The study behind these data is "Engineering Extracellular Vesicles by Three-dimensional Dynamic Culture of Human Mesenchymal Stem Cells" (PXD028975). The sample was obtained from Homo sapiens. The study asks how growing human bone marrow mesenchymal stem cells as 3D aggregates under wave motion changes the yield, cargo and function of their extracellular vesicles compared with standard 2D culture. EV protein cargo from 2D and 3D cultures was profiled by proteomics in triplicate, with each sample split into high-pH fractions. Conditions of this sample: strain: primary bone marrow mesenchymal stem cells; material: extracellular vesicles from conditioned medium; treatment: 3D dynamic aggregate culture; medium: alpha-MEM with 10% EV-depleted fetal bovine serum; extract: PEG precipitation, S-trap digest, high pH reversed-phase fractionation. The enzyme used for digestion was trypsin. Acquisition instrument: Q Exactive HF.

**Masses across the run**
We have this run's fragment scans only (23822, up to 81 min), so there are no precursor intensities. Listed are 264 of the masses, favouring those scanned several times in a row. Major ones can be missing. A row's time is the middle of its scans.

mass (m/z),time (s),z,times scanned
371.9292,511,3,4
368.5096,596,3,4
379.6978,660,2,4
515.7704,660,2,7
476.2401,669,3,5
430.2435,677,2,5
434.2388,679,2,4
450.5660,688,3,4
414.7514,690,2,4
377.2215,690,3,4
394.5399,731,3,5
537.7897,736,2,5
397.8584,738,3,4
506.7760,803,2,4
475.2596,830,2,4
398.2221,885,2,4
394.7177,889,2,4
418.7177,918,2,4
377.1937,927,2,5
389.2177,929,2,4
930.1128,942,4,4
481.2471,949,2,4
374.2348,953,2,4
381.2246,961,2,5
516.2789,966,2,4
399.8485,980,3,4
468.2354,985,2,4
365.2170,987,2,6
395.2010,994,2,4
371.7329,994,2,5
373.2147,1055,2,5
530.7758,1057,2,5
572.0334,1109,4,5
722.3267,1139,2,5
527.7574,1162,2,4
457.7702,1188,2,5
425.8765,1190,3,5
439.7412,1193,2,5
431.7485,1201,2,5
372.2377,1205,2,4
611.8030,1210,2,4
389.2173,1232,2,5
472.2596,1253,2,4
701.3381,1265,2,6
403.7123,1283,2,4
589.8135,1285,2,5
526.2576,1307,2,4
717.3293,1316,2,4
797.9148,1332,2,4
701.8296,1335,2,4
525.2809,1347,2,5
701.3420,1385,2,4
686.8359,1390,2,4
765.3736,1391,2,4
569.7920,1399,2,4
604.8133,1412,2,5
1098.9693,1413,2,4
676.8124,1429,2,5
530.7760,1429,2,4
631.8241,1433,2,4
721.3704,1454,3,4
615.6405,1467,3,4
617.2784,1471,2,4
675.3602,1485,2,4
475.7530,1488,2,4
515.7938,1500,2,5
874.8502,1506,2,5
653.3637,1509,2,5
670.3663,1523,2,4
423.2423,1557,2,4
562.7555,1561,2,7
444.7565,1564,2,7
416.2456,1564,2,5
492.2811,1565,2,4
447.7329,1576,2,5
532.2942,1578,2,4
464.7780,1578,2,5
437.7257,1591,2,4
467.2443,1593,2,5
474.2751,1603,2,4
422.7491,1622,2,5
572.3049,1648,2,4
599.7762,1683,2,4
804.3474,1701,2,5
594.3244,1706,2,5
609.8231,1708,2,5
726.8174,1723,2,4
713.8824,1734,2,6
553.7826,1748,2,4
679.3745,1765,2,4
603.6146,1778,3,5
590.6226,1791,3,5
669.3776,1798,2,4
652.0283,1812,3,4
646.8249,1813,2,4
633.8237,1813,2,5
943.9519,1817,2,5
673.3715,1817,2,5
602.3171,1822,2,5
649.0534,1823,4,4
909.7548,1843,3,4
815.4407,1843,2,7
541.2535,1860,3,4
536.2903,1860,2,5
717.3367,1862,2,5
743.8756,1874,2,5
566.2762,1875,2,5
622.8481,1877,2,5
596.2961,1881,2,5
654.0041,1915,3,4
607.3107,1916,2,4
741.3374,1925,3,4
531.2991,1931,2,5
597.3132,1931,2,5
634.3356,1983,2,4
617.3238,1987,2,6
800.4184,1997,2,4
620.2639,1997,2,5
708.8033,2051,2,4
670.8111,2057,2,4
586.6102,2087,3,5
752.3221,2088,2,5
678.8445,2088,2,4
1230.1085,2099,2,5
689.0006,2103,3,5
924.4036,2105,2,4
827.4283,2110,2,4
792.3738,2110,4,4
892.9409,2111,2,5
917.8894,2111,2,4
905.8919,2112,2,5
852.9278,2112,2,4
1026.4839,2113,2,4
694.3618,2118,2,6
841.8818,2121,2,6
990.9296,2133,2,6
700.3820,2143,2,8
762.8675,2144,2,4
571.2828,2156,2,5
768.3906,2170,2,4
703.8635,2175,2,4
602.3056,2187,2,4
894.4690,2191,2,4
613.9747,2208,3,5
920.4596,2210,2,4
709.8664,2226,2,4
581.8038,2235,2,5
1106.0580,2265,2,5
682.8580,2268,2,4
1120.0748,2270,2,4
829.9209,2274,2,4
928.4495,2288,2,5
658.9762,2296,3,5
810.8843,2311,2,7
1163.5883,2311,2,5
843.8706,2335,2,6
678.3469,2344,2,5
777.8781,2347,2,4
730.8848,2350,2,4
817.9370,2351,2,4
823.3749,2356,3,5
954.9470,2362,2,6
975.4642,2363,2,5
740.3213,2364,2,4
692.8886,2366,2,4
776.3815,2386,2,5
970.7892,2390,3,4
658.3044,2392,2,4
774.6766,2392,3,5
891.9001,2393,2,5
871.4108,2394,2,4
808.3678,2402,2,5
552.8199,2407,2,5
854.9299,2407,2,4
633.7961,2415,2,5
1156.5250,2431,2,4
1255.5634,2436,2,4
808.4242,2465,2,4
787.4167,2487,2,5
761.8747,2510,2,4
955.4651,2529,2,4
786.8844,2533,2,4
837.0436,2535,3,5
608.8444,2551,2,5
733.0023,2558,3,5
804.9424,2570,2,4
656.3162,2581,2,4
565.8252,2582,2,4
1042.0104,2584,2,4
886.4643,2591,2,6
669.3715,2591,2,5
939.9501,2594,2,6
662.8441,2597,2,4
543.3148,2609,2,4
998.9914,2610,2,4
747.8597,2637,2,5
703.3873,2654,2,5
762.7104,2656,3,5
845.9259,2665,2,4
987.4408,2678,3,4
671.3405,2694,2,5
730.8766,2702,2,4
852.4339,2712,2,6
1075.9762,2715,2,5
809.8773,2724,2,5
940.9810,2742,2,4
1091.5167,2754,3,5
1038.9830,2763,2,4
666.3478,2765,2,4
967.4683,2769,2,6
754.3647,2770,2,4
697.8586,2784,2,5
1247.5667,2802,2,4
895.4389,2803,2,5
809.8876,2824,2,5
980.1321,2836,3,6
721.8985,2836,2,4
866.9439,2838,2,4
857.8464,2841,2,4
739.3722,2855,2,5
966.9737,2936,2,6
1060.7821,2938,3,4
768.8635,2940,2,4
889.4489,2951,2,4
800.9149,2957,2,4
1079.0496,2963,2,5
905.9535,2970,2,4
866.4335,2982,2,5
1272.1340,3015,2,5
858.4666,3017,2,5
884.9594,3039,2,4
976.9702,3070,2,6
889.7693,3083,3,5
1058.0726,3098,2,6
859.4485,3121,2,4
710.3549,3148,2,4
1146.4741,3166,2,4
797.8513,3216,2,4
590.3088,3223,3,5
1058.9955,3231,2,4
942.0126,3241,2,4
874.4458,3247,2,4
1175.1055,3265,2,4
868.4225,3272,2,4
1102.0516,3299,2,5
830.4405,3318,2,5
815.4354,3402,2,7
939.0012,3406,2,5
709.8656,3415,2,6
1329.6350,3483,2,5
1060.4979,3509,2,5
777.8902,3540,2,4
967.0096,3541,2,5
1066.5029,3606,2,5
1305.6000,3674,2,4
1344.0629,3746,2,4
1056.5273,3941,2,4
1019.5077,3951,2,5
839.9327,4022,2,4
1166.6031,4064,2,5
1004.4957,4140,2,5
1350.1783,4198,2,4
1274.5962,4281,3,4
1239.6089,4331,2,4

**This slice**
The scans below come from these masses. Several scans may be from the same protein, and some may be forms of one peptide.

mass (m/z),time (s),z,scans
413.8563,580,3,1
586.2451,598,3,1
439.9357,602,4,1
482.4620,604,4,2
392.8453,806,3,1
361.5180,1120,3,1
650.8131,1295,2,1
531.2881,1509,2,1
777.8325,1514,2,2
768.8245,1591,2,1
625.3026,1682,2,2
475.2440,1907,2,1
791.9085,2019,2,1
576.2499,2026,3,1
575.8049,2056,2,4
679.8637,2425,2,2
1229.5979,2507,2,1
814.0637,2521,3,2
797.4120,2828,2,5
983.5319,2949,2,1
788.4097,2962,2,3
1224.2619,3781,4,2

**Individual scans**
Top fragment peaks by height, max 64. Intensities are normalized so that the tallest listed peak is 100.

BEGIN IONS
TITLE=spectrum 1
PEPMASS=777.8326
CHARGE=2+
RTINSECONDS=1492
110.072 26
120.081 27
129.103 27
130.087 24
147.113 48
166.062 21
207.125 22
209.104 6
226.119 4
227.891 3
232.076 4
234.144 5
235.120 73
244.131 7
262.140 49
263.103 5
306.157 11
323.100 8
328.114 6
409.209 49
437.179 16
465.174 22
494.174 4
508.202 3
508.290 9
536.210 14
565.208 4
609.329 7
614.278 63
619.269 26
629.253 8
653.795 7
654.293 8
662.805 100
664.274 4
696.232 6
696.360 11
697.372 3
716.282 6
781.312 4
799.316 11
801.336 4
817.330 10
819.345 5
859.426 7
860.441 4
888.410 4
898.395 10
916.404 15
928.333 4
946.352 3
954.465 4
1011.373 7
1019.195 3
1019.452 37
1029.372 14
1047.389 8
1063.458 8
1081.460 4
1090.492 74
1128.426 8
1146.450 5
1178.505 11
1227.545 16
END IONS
Fragment matches:
147.11 → y1
262.14 → y2
409.21 → y3
609.33 → y5
696.36 → y6
859.43 → y7
1019.45 → y8
1090.49 → y9
1227.55 → y10
614.28 → y10++
662.81 → y11++
328.11 → b3
465.17 → b4
536.21 → b5
1047.39 → b9
1146.45 → b10
129.10 → y1-H2O
130.09 → y1-NH3
244.13 → y2-H2O
653.80 → y11-H2O++
654.29 → y11-NH3++
928.33 → b8-H2O
1029.37 → b9-H2O
437.18 → a4
207.13 → internal-PH-CO
209.10 → internal-HA
232.08 → internal-AC[Carbamidomethyl]
235.12 → internal-PH
263.10 → internal-FD
306.16 → internal-PHA
629.25 → internal-PHAC[Carbamidomethyl]Y
716.28 → internal-PHAC[Carbamidomethyl]YS
110.07 → Imm-H
120.08 → Imm-F
Proposed peptide: DDPHAC[Carbamidomethyl]YSTVFDK (confidence 99%)

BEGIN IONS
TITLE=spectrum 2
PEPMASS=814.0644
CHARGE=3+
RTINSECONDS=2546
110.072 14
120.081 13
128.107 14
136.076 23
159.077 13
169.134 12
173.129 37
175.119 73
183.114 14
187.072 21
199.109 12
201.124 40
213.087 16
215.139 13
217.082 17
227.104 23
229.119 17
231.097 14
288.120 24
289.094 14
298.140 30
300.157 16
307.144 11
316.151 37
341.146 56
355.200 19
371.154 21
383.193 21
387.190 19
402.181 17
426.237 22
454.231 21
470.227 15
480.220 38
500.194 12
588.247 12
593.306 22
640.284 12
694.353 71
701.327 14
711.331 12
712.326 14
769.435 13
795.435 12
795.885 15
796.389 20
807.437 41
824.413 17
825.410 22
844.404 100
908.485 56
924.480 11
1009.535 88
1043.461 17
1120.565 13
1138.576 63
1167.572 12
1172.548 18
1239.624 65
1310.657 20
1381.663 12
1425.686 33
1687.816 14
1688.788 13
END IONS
Fragment matches:
307.14 → y2
795.89 → y14++
1687.82 → y15
844.40 → y15++
187.07 → b2
300.16 → b3
640.28 → b6
159.08 → a2
120.08 → Imm-F
796.39 → y14++ M+1
Proposed peptide: DAIPENLPPLTADFAEDKD[Dehydrated]VC[Carbamidomethyl]K (confidence 10%); or DAIPENLPPLTAD[Dehydrated]FAEDKDVC[Carbamidomethyl]K (confidence 10%); or DAIPENLPPLTADFAED[Dehydrated]KDVC[Carbamidomethyl]K (confidence 10%); or DAIPENLPPLT[Dehydrated]ADFAEDKDVC[Carbamidomethyl]K (confidence 5%)
Positional isomers that this scan does not fully resolve.

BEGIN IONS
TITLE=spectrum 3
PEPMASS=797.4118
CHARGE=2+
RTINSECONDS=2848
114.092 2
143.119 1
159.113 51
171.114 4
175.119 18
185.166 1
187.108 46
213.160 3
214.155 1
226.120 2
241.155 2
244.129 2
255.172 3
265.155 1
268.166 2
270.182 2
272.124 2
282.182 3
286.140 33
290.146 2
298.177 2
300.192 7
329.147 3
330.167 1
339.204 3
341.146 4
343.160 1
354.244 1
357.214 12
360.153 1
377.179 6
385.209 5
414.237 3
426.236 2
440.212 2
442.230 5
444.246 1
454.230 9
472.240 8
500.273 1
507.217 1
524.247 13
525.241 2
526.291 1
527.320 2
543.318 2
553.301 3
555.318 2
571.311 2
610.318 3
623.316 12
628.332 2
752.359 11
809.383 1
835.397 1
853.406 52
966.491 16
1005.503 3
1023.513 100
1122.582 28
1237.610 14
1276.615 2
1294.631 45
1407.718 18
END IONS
Fragment matches:
175.12 → y1
290.15 → y2
377.18 → y3
524.25 → y4
623.32 → y5
752.36 → y6
853.41 → y7
966.49 → y8
1023.51 → y9
1122.58 → y10
1237.61 → y11
1294.63 → y12
1407.72 → y13
187.11 → b2
300.19 → b3
357.21 → b4
472.24 → b5
571.31 → b6
628.33 → b7
360.15 → y3-NH3
507.22 → y4-NH3
835.40 → y7-H2O
1005.50 → y9-H2O
1276.62 → y12-H2O
282.18 → b3-H2O
339.20 → b4-H2O
454.23 → b5-H2O
553.30 → b6-H2O
610.32 → b7-H2O
159.11 → a2
444.25 → a5
543.32 → a6
143.12 → internal-LG-CO
171.11 → internal-LG
185.17 → internal-VL-CO
213.16 → internal-VL
270.18 → internal-VLG
272.12 → internal-GDV
286.14 → internal-LGD
329.15 → internal-GDVG
330.17 → internal-TEV
385.21 → internal-VLGD
Proposed peptide: SVLGDVGITEVFSDR (confidence 99%)

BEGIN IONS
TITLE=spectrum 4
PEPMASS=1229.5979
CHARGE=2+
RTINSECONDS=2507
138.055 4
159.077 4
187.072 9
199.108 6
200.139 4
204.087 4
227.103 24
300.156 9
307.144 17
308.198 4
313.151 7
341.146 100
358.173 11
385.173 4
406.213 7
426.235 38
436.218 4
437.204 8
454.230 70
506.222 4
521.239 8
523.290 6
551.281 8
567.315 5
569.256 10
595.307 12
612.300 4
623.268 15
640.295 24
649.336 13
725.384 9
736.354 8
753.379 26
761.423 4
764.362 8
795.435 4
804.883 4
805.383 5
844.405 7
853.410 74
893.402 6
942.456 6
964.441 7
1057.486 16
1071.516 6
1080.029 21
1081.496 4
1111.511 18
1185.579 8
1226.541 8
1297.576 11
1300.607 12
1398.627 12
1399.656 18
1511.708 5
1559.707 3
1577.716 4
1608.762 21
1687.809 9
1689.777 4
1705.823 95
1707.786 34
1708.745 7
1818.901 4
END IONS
Fragment matches:
307.14 → y2
406.21 → y3
521.24 → y4
649.34 → y5
764.36 → y6
893.40 → y7
964.44 → y8
1111.51 → y9
1226.54 → y10
1297.58 → y11
1398.63 → y12
1511.71 → y13
1608.76 → y14
804.88 → y14++
1705.82 → y15
853.41 → y15++
1818.90 → y16
1080.03 → y19++
187.07 → b2
300.16 → b3
640.30 → b6
753.38 → b7
1687.81 → y15-H2O
844.41 → y15-H2O++
1071.52 → y19-NH3++
623.27 → b6-NH3
736.35 → b7-NH3
159.08 → a2
612.30 → a6
725.38 → a7
199.11 → internal-PE-CO
227.10 → internal-PE
308.20 → internal-LPP
341.15 → internal-PEN
454.23 → internal-IPEN
551.28 → internal-PENLP
595.31 → internal-PPLTAD
805.38 → y14++ M+1
Proposed peptide: DAIPENLPPLTADFAEDKDVC[Carbamidomethyl]K (confidence 99%)

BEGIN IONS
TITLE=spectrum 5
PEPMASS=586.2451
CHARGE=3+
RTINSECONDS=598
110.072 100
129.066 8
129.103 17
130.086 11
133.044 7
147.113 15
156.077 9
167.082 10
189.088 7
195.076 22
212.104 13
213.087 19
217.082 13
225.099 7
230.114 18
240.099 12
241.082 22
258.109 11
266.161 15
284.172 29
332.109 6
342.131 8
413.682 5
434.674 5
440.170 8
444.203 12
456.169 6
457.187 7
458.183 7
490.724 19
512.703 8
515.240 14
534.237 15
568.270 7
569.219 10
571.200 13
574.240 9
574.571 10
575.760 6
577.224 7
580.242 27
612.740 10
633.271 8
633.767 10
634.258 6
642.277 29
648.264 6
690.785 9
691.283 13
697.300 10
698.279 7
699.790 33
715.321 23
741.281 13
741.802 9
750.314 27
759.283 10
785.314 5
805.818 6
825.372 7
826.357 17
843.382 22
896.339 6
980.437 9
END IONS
Fragment matches:
147.11 → y1
284.17 → y2
444.20 → y3
515.24 → y4
715.32 → y6
843.38 → y7
980.44 → y8
490.72 → y8++
534.24 → y9++
642.28 → y11++
699.79 → y12++
750.31 → y13++
258.11 → b2
805.82 → b14++
129.10 → y1-H2O
130.09 → y1-NH3
266.16 → y2-H2O
825.37 → y7-H2O
826.36 → y7-NH3
413.68 → y7-NH3++
575.76 → y10-H2O++
633.27 → y11-H2O++
633.77 → y11-NH3++
690.79 → y12-H2O++
691.28 → y12-NH3++
741.80 → y13-NH3++
240.10 → b2-H2O
241.08 → b2-NH3
342.13 → b3-NH3
456.17 → b4-H2O
571.20 → b5-H2O
759.28 → b7-H2O
896.34 → b8-H2O
512.70 → b9-H2O++
577.22 → b10-H2O++
612.74 → b11-H2O++
648.26 → b12-H2O++
230.11 → a2
580.24 → parent-H2O+++
189.09 → internal-TS
217.08 → internal-TD
225.10 → internal-SH
332.11 → internal-TDD
440.17 → internal-AAC[Carbamidomethyl]H
110.07 → Imm-H
133.04 → Imm-C(cam)
Proposed peptide: QETDDTSHQEAAC[Carbamidomethyl]HK (confidence 99%)

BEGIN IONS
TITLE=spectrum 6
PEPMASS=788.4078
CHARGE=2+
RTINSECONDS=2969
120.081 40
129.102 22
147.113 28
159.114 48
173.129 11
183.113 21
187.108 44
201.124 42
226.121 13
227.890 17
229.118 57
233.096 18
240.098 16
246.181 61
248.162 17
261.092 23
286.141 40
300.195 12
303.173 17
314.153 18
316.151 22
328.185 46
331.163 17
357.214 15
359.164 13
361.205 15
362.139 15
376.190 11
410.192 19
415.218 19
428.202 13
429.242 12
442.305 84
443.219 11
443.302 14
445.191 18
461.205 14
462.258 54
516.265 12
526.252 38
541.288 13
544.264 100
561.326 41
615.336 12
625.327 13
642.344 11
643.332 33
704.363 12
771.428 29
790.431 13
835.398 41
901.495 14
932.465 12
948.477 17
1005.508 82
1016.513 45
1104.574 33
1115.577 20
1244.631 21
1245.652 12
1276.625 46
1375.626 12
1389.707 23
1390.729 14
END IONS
Relative to scan 3, the neutral mass is about 18.01 Da lighter. Recurring here: scan 3's b2, b3 and b4. Shifted by that mass: scan 3's y3 to 359.16, y7 to 835.40, y8 to 948.48, y9 to 1005.51, y10 to 1104.57.
Fragment matches:
359.16 → y3
835.40 → y7
948.48 → y8
1005.51 → y9
1104.57 → y10
1276.63 → y12
1389.71 → y13
187.11 → b2
300.20 → b3
357.21 → b4
159.11 → a2
286.14 → internal-LGD
376.19 → internal-EVF
120.08 → Imm-F
Proposed peptide: SVLGDVGITEVFSD[Dehydrated]R (confidence 60%); or SVLGDVGITEVFS[Dehydrated]DR (confidence 15%); or SVLGDVGIT[Dehydrated]EVFSDR (confidence 10%); or SVLGDVGITE[Dehydrated]VFSDR (confidence 5%)
Positional isomers that this scan does not fully resolve.

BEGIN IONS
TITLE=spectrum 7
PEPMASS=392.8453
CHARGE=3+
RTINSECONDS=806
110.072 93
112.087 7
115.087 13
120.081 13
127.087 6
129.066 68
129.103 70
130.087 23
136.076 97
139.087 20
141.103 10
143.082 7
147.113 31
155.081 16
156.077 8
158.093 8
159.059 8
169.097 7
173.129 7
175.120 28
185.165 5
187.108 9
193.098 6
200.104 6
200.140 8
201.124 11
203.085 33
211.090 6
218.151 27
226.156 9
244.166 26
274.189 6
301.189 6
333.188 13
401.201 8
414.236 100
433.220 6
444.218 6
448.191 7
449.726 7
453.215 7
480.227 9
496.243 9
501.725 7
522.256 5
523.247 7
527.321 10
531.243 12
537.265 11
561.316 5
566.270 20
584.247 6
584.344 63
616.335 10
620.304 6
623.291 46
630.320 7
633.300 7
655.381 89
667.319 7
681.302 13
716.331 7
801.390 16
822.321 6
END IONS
Fragment matches:
147.11 → y1
218.15 → y2
496.24 → y4
633.30 → y5
801.39 → y7
401.20 → y7++
449.73 → y8++
523.25 → y9++
129.10 → y1-H2O
130.09 → y1-NH3
200.14 → y2-H2O
201.12 → y2-NH3
480.23 → b5-CH4SO
584.25 → internal-PAHYD
681.30 → internal-PPAHYD
110.07 → Imm-H
136.08 → Imm-Y
Proposed peptide: MM[Oxidation]PPAHYDAK (confidence 80%); or M[Oxidation]MPPAHYDAK (confidence 10%)
Positional isomers that this scan does not fully resolve.

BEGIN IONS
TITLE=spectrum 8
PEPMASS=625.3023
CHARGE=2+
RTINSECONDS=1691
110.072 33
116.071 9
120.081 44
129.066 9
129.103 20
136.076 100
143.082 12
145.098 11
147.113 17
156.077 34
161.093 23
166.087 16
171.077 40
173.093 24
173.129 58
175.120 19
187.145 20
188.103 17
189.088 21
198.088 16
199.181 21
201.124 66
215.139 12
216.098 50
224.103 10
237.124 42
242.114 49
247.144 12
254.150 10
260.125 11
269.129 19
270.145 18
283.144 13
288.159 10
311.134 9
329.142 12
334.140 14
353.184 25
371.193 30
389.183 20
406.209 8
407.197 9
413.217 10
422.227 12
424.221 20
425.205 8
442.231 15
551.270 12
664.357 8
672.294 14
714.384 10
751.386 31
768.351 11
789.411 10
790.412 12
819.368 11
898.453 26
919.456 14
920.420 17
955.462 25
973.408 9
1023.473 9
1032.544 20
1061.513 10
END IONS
Fragment matches:
147.11 → y1
422.23 → y4
551.27 → y5
664.36 → y6
751.39 → y7
898.45 → y8
1061.51 → y9
189.09 → b2
129.10 → y1-H2O
171.08 → b2-H2O
334.14 → b3-H2O
161.09 → a2
120.08 → Imm-F
136.08 → Imm-Y
Proposed peptide: TSYFSIESSTK (confidence 99%)

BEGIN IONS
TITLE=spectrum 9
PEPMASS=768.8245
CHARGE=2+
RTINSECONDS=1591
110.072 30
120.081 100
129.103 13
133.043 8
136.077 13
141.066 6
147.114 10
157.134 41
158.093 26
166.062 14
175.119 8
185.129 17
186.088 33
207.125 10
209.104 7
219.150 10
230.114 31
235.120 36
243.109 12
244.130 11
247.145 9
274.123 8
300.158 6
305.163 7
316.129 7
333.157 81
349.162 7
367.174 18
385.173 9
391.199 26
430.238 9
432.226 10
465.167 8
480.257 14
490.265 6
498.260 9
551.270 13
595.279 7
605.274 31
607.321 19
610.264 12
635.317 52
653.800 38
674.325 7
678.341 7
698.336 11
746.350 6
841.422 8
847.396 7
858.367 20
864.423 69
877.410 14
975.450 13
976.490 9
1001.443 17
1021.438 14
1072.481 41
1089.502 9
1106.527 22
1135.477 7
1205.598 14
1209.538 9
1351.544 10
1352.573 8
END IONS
Compared with scan 1, this peptide measures about 18.02 Da lighter. Shared peaks include that scan's y1. Shifted by that mass: that scan's y2 to 244.13, y3 to 391.20, y8 to 1001.44, y9 to 1072.48, y10 to 1209.54.
Fragment matches:
147.11 → y1
244.13 → y2
391.20 → y3
490.27 → y4
1001.44 → y8
1072.48 → y9
1209.54 → y10
605.27 → y10++
653.80 → y11++
129.10 → y1-H2O
110.07 → Imm-H
120.08 → Imm-F
133.04 → Imm-C(cam)
136.08 → Imm-Y
Proposed peptide: DDPHAC[Carbamidomethyl]YSTVFD[Dehydrated]K (confidence 90%)

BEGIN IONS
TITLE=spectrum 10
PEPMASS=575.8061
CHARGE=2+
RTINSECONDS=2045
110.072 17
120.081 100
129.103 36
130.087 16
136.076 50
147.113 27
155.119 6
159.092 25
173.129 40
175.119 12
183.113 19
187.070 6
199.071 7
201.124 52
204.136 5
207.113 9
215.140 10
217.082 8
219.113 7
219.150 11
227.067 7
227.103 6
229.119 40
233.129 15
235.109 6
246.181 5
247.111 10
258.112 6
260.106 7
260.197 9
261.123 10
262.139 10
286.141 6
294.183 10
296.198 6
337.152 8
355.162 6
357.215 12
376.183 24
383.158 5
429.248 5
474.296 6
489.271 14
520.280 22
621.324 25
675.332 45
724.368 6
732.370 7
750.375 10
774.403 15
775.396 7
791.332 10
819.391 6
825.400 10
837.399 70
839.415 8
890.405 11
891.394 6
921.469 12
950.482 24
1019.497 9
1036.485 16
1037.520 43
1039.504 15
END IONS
Fragment matches:
147.11 → y1
260.20 → y2
357.22 → y3
520.28 → y4
621.32 → y5
750.38 → y6
837.40 → y7
950.48 → y8
1037.52 → y9
201.12 → b2
891.39 → b8
129.10 → y1-H2O
130.09 → y1-NH3
732.37 → y6-H2O
819.39 → y7-H2O
1019.50 → y9-H2O
183.11 → b2-H2O
296.20 → b3-H2O
173.13 → a2
199.07 → internal-SE-H2O
217.08 → internal-SE
136.08 → Imm-Y
Proposed peptide: LSISETYD[Dehydrated]LK (confidence 90%)

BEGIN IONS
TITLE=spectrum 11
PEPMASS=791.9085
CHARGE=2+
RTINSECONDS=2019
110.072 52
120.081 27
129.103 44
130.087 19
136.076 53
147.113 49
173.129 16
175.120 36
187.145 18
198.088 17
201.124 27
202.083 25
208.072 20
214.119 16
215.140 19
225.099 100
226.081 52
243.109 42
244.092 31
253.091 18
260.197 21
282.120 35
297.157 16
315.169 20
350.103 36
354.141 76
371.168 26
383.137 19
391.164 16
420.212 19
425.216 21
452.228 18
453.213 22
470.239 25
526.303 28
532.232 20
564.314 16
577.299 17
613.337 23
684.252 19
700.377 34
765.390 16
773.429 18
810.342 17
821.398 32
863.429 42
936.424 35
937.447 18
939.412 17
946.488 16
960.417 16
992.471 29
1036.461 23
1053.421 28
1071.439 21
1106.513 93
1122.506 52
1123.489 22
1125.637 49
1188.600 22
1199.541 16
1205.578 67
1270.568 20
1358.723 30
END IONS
Fragment matches:
147.11 → y1
420.21 → y4
946.49 → y9
1358.72 → y13
225.10 → b2
282.12 → b3
937.45 → b9
129.10 → y1-H2O
130.09 → y1-NH3
110.07 → Imm-H
Proposed peptide: SHGLELNADILGTDK (confidence 99%)

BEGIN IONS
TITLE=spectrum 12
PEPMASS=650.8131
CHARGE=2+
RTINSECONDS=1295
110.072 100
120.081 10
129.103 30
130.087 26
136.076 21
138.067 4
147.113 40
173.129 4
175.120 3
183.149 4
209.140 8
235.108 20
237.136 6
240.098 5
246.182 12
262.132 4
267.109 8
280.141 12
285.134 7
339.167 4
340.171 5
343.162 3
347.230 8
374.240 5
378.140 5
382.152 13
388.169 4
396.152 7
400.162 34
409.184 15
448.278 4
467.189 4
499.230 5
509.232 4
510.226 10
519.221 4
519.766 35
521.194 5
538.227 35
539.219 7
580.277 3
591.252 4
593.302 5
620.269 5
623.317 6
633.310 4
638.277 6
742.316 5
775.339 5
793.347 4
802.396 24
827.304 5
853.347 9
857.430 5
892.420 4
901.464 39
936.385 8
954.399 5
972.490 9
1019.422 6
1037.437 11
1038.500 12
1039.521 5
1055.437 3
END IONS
Fragment matches:
147.11 → y1
246.18 → y2
347.23 → y3
448.28 → y4
802.40 → y7
901.46 → y8
519.77 → y9++
593.30 → y10++
400.16 → b3
499.23 → b4
853.35 → b7
954.40 → b8
1055.44 → b9
129.10 → y1-H2O
130.09 → y1-NH3
382.15 → b3-H2O
936.39 → b8-H2O
1037.44 → b9-H2O
519.22 → b9-H2O++
235.11 → a2
209.14 → internal-HV-CO
237.14 → internal-HV
285.13 → internal-FH
110.07 → Imm-H
120.08 → Imm-F
Proposed peptide: DFHVD[Dehydrated]EQTTVK (confidence 65%); or DFHVDE[Dehydrated]QTTVK (confidence 25%)
Positional isomers that this scan does not fully resolve.

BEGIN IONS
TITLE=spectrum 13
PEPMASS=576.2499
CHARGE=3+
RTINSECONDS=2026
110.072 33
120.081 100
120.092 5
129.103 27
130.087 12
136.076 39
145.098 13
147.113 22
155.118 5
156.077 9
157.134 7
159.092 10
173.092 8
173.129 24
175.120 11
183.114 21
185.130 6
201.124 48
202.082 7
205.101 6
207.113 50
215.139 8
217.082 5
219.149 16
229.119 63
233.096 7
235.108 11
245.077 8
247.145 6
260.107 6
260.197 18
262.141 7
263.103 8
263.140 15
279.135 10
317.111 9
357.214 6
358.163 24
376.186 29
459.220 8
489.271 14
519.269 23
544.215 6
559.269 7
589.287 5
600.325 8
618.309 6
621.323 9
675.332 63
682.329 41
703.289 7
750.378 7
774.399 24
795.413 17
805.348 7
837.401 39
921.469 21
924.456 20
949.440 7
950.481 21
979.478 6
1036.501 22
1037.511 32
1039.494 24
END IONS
Fragment matches:
147.11 → y1
262.14 → y2
376.19 → y3
459.22 → y4
703.29 → y6
949.44 → y8
235.11 → b2
129.10 → y1-H2O
130.09 → y1-NH3
207.11 → a2
544.22 → internal-DYHQ
110.07 → Imm-H
120.08 → Imm-F
136.08 → Imm-Y
Proposed peptide: SFDYHQFVDET[Dehydrated]NDK (confidence 55%); or SFDYHQFVD[Dehydrated]ETNDK (confidence 10%); or SFDYHQFVDE[Dehydrated]TNDK (confidence 5%)
Positional isomers that this scan does not fully resolve.

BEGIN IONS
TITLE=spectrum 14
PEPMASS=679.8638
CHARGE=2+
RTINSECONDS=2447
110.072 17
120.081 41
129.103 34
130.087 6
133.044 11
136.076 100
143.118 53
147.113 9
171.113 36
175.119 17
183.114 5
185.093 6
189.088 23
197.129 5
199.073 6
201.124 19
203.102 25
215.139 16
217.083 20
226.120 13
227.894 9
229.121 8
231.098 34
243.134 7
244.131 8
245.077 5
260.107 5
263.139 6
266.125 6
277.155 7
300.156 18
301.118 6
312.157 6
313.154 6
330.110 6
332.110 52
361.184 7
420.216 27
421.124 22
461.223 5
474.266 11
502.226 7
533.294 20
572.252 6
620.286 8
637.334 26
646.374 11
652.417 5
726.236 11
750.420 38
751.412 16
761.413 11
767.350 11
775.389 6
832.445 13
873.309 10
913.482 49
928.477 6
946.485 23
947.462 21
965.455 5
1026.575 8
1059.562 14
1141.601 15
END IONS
Compared with scan 11, this peptide measures about 224.09 Da lighter. The peaks in common include that scan's y1, y4 and y9.
Fragment matches:
147.11 → y1
420.22 → y4
533.29 → y5
646.37 → y6
761.41 → y7
832.45 → y8
946.49 → y9
1059.56 → y10
171.11 → b2
300.16 → b3
129.10 → y1-H2O
130.09 → y1-NH3
244.13 → y2-H2O
928.48 → y9-H2O
143.12 → a2
301.12 → internal-NAD
Proposed peptide: GLELNADILGTDK (confidence 99%)

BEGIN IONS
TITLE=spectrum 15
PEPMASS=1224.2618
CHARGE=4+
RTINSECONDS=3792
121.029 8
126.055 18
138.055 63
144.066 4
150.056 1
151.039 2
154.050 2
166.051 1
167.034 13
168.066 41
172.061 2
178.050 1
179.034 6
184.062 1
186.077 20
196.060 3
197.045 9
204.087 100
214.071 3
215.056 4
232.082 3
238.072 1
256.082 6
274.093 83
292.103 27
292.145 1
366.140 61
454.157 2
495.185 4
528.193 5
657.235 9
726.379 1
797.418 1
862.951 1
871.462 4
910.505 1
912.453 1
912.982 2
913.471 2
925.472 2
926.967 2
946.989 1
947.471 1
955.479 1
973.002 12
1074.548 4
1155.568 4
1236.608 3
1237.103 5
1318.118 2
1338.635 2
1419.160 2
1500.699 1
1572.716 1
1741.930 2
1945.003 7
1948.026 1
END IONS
Fragment matches:
726.38 → y6
797.42 → y7
910.51 → y8
138.06 → HexNAc fragment oxonium
144.07 → HexNAc fragment oxonium
168.07 → HexNAc-2H2O oxonium
186.08 → HexNAc-H2O oxonium
204.09 → HexNAc oxonium
274.09 → NeuAc-H2O oxonium
292.10 → NeuAc oxonium
366.14 → HexHexNAc oxonium
528.19 → Hex2HexNAc oxonium
657.24 → HexHexNAcNeuAc oxonium
871.46 → Y0++
973.00 → Y1++
1074.55 → Y2++
1155.57 → Y3++
1236.61 → Y4++
1741.93 → Y0
1945.00 → Y1
1237.10 → Y4++ M+1
Proposed peptide: GLGFN[Glycan:HexNAc5Hex6NeuAc4]LTELAEAEIHK (confidence 90%)

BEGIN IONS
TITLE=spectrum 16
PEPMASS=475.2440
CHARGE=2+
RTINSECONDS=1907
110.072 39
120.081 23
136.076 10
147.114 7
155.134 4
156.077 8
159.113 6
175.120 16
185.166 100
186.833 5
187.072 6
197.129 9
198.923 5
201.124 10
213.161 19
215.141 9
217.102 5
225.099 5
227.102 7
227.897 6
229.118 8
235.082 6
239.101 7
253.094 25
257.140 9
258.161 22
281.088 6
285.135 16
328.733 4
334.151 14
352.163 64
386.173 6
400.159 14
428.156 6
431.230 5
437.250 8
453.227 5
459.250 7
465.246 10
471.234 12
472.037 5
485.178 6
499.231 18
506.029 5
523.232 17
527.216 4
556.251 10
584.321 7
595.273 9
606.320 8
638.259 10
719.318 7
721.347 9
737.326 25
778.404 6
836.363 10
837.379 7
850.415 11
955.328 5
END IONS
Fragment matches:
239.10 → y2
386.17 → y3
523.23 → y4
638.26 → y5
737.33 → y6
850.42 → y7
213.16 → b2
719.32 → y6-H2O
185.17 → a2
352.16 → internal-VDH
465.25 → internal-LVDH
499.23 → internal-VDHF
110.07 → Imm-H
120.08 → Imm-F
136.08 → Imm-Y
Proposed peptide: VLVDHFGY (confidence 99%)

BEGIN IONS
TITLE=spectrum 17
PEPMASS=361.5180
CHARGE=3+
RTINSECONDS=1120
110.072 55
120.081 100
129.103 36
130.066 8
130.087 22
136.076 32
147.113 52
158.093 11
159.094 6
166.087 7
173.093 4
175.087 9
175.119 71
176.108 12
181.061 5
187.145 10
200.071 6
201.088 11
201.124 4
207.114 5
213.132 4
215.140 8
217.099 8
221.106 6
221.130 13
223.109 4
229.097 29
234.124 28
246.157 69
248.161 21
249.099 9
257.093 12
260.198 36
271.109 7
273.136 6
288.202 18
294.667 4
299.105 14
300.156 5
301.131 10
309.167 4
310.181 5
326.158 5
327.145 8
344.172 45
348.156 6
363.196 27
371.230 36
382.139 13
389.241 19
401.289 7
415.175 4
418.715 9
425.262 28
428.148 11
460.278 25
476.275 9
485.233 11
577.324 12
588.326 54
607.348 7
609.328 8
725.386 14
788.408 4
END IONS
Fragment matches:
175.12 → y1
288.20 → y2
425.26 → y3
213.13 → y3++
588.33 → y4
294.67 → y4++
725.39 → y5
363.20 → y5++
485.23 → y7++
158.09 → y1-NH3
418.72 → y6-H2O++
201.12 → a2
382.14 → internal-DEH
110.07 → Imm-H
136.08 → Imm-Y
Proposed peptide: LDEHYHIR (confidence 99%)

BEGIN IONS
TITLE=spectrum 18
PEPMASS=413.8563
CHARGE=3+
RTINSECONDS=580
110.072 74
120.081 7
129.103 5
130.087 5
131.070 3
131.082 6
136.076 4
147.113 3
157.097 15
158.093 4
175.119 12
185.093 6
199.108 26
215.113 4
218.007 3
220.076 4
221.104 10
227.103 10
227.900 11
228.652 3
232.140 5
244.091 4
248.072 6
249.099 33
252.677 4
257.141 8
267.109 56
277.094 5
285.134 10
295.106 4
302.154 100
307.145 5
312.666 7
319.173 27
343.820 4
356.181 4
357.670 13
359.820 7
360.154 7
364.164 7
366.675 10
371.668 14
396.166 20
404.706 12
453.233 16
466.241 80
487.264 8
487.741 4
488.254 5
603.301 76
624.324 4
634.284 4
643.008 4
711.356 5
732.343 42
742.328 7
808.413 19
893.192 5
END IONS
Fragment matches:
175.12 → y1
487.26 → y5
624.32 → y6
312.67 → y6++
711.36 → y7
356.18 → y7++
808.41 → y8
404.71 → y8++
453.23 → y9++
248.07 → b2
158.09 → y1-NH3
487.74 → y10-H2O++
220.08 → a2
110.07 → Imm-H
Proposed peptide: SC[Carbamidomethyl]SPPSHGAPSR (confidence 99%)

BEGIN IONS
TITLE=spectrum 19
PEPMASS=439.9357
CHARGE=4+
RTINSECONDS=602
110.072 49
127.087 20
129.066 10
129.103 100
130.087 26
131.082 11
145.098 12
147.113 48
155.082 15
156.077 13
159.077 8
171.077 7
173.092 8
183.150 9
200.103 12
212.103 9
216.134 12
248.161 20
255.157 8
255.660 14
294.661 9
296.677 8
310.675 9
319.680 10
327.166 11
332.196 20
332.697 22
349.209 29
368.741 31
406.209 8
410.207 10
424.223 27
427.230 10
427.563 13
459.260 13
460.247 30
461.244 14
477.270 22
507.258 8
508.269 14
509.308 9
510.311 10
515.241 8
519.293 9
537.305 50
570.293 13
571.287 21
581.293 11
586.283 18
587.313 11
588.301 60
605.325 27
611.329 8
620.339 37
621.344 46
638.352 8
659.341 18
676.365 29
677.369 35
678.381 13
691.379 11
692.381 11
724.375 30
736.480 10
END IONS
Fragment matches:
147.11 → y1
515.24 → y4
586.28 → y5
129.10 → y1-H2O
130.09 → y1-NH3
110.07 → Imm-H
Proposed peptide: QETDDTSHQEAAC[Carbamidomethyl]HK (confidence 60%)

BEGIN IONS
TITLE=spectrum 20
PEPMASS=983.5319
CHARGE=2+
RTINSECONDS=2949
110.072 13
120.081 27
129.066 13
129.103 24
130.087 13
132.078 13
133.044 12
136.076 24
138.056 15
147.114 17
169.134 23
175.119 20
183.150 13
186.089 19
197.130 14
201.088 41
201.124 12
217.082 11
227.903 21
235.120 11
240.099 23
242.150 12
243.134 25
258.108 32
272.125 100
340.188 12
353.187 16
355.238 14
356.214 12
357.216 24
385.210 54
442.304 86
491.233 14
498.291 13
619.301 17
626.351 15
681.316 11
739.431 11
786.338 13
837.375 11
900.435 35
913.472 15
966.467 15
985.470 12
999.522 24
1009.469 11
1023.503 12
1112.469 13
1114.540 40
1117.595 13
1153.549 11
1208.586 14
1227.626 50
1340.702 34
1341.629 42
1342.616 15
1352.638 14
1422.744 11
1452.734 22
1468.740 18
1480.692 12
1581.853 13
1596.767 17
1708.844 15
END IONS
Fragment matches:
147.11 → y1
442.30 → y4
900.44 → y8
999.52 → y9
1114.54 → y10
1227.63 → y11
1340.70 → y12
1468.74 → y13
1581.85 → y14
201.09 → b2
272.13 → b3
385.21 → b4
498.29 → b5
626.35 → b6
739.43 → b7
129.10 → y1-H2O
130.09 → y1-NH3
357.22 → a4
169.13 → internal-PV-CO
197.13 → internal-PV
242.15 → internal-IQ
355.24 → internal-LIQ
Proposed peptide: AEALIQLLDVNDNDPVVK (confidence 99%)

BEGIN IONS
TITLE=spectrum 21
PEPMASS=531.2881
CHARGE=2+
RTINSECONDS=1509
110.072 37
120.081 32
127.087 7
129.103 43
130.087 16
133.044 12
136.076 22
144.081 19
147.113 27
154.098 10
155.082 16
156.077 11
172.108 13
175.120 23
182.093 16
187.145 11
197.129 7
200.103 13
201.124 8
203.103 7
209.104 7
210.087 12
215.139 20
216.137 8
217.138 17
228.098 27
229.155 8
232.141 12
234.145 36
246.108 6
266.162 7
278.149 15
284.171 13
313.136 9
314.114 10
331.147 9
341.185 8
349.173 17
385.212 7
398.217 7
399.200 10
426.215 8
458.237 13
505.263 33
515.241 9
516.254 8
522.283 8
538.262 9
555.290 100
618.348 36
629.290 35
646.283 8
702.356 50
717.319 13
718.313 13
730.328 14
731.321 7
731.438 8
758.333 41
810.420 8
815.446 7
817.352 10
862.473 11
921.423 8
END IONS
Fragment matches:
147.11 → y1
234.15 → y2
349.17 → y3
505.26 → y5
618.35 → y6
731.44 → y7
862.47 → y8
200.10 → b2
331.15 → b3
129.10 → y1-H2O
130.09 → y1-NH3
216.14 → y2-H2O
182.09 → b2-H2O
313.14 → b3-H2O
314.11 → b3-NH3
426.22 → b4-H2O
810.42 → b8-H2O
172.11 → a2
522.28 → parent-H2O++
385.21 → internal-LGVD
Proposed peptide: QAMILGVDSK (confidence 99%)

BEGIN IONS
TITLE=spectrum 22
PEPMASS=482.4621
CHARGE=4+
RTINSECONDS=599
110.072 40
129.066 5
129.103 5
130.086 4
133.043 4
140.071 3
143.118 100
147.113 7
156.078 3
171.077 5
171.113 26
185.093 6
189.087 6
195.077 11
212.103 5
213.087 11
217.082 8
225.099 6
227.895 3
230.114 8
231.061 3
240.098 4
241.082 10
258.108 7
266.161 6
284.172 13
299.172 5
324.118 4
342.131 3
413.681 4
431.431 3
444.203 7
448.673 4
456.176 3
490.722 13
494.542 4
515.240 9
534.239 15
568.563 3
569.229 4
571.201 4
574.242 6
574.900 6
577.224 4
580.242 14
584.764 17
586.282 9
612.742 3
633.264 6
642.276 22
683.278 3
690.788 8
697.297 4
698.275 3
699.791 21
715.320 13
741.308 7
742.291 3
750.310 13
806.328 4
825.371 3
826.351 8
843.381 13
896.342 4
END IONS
Relative to scan 5, the neutral mass is about 170.11 Da heavier. Shared peaks include that scan's y4, y6, y7, y8++, y9++, y11++, y12++ and y13++.
Fragment matches:
147.11 → y1
284.17 → y2
444.20 → y3
515.24 → y4
586.28 → y5
715.32 → y6
843.38 → y7
490.72 → y8++
534.24 → y9++
584.76 → y10++
642.28 → y11++
699.79 → y12++
750.31 → y13++
171.11 → b2
299.17 → b3
129.10 → y1-H2O
130.09 → y1-NH3
266.16 → y2-H2O
825.37 → y7-H2O
826.35 → y7-NH3
413.68 → y7-NH3++
690.79 → y12-H2O++
806.33 → y14-NH3++
741.31 → b7-H2O
742.29 → b7-NH3
143.12 → a2
171.08 → internal-TS-H2O
189.09 → internal-TS
217.08 → internal-TD
225.10 → internal-SH
230.11 → internal-QE-CO
231.06 → internal-DD
240.10 → internal-QE-H2O
258.11 → internal-QE
110.07 → Imm-H
133.04 → Imm-C(cam)
Proposed peptide: AVQETDDTSHQEAAC[Carbamidomethyl]HK (confidence 99%)

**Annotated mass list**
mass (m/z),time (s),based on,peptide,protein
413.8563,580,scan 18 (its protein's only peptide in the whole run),SC[Carbamidomethyl]SPPSHGAPSR,ADAMTS7 (rests on one peptide)
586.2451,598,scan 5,QETDDTSHQEAAC[Carbamidomethyl]HK,"SERPINA1 of Bos taurus, a contaminant"
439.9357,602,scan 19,QETDDTSHQEAAC[Carbamidomethyl]HK (uncertain),"SERPINA1 of Bos taurus, a contaminant, if the peptide is right"
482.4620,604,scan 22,AVQETDDTSHQEAAC[Carbamidomethyl]HK,"SERPINA1 of Bos taurus, a contaminant"
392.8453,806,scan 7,MM[Oxidation]PPAHYDAK (site uncertain),ANXA6
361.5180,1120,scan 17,LDEHYHIR,APOB
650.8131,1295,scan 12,DFHVD[Dehydrated]EQTTVK (site uncertain),"SERPINA1 of Bos taurus, a contaminant"
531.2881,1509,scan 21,QAMILGVDSK,APOB
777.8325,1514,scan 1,DDPHAC[Carbamidomethyl]YSTVFDK,"ALB of Bos taurus, a contaminant"
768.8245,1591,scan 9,DDPHAC[Carbamidomethyl]YSTVFD[Dehydrated]K,"ALB of Bos taurus, a contaminant"
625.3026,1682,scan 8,TSYFSIESSTK,APOB
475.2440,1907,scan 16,VLVDHFGY,APOB
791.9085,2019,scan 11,SHGLELNADILGTDK,APOB
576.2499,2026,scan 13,SFDYHQFVDET[Dehydrated]NDK (uncertain),"APOB, if the peptide is right"
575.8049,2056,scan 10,LSISETYD[Dehydrated]LK,"SERPINA1 of Bos taurus, a contaminant"
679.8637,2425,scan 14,GLELNADILGTDK,APOB
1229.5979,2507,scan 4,DAIPENLPPLTADFAEDKDVC[Carbamidomethyl]K,"ALB of Bos taurus, a contaminant"
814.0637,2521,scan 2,DAIPENLPPLTADFAEDKD[Dehydrated]VC[Carbamidomethyl]K (only a guess),"ALB of Bos taurus, a contaminant, if the peptide is right"
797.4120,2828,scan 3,SVLGDVGITEVFSDR,"SERPINA1 of Bos taurus, a contaminant"
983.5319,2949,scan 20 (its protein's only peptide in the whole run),AEALIQLLDVNDNDPVVK,FAT4 (rests on one peptide)
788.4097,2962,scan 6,SVLGDVGITEVFSD[Dehydrated]R (site uncertain),"SERPINA1 of Bos taurus, a contaminant"
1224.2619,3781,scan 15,GLGFN[Glycan:HexNAc5Hex6NeuAc4]LTELAEAEIHK,"SERPINA1 of Bos taurus, a contaminant"

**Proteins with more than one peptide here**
- Scans 1, 4 and 9: 2 peptides of Albumin (ALB, P02769, Bos taurus), a common contaminant. These scans cover residues 319-340 and 387-399 of its 607 residues. Scan 2 may belong here too.
- Scans 3, 5, 6, 10, 12, 15 and 22: 6 peptides of Alpha-1-antiproteinase (SERPINA1, P34955, Bos taurus), a common contaminant. These scans cover residues 31-47, 101-116, 229-239 and 313-337 of its 416 residues. Scan 19 may belong here too.
- Scans 8, 11, 14, 16, 17 and 21: 6 peptides of Apolipoprotein B-100 (APOB, P04114). These scans cover residues 733-740, 1621-1635, 1715-1724, 2212-2219 and 3487-3497 of its 4563 residues. Scan 13 may belong here too.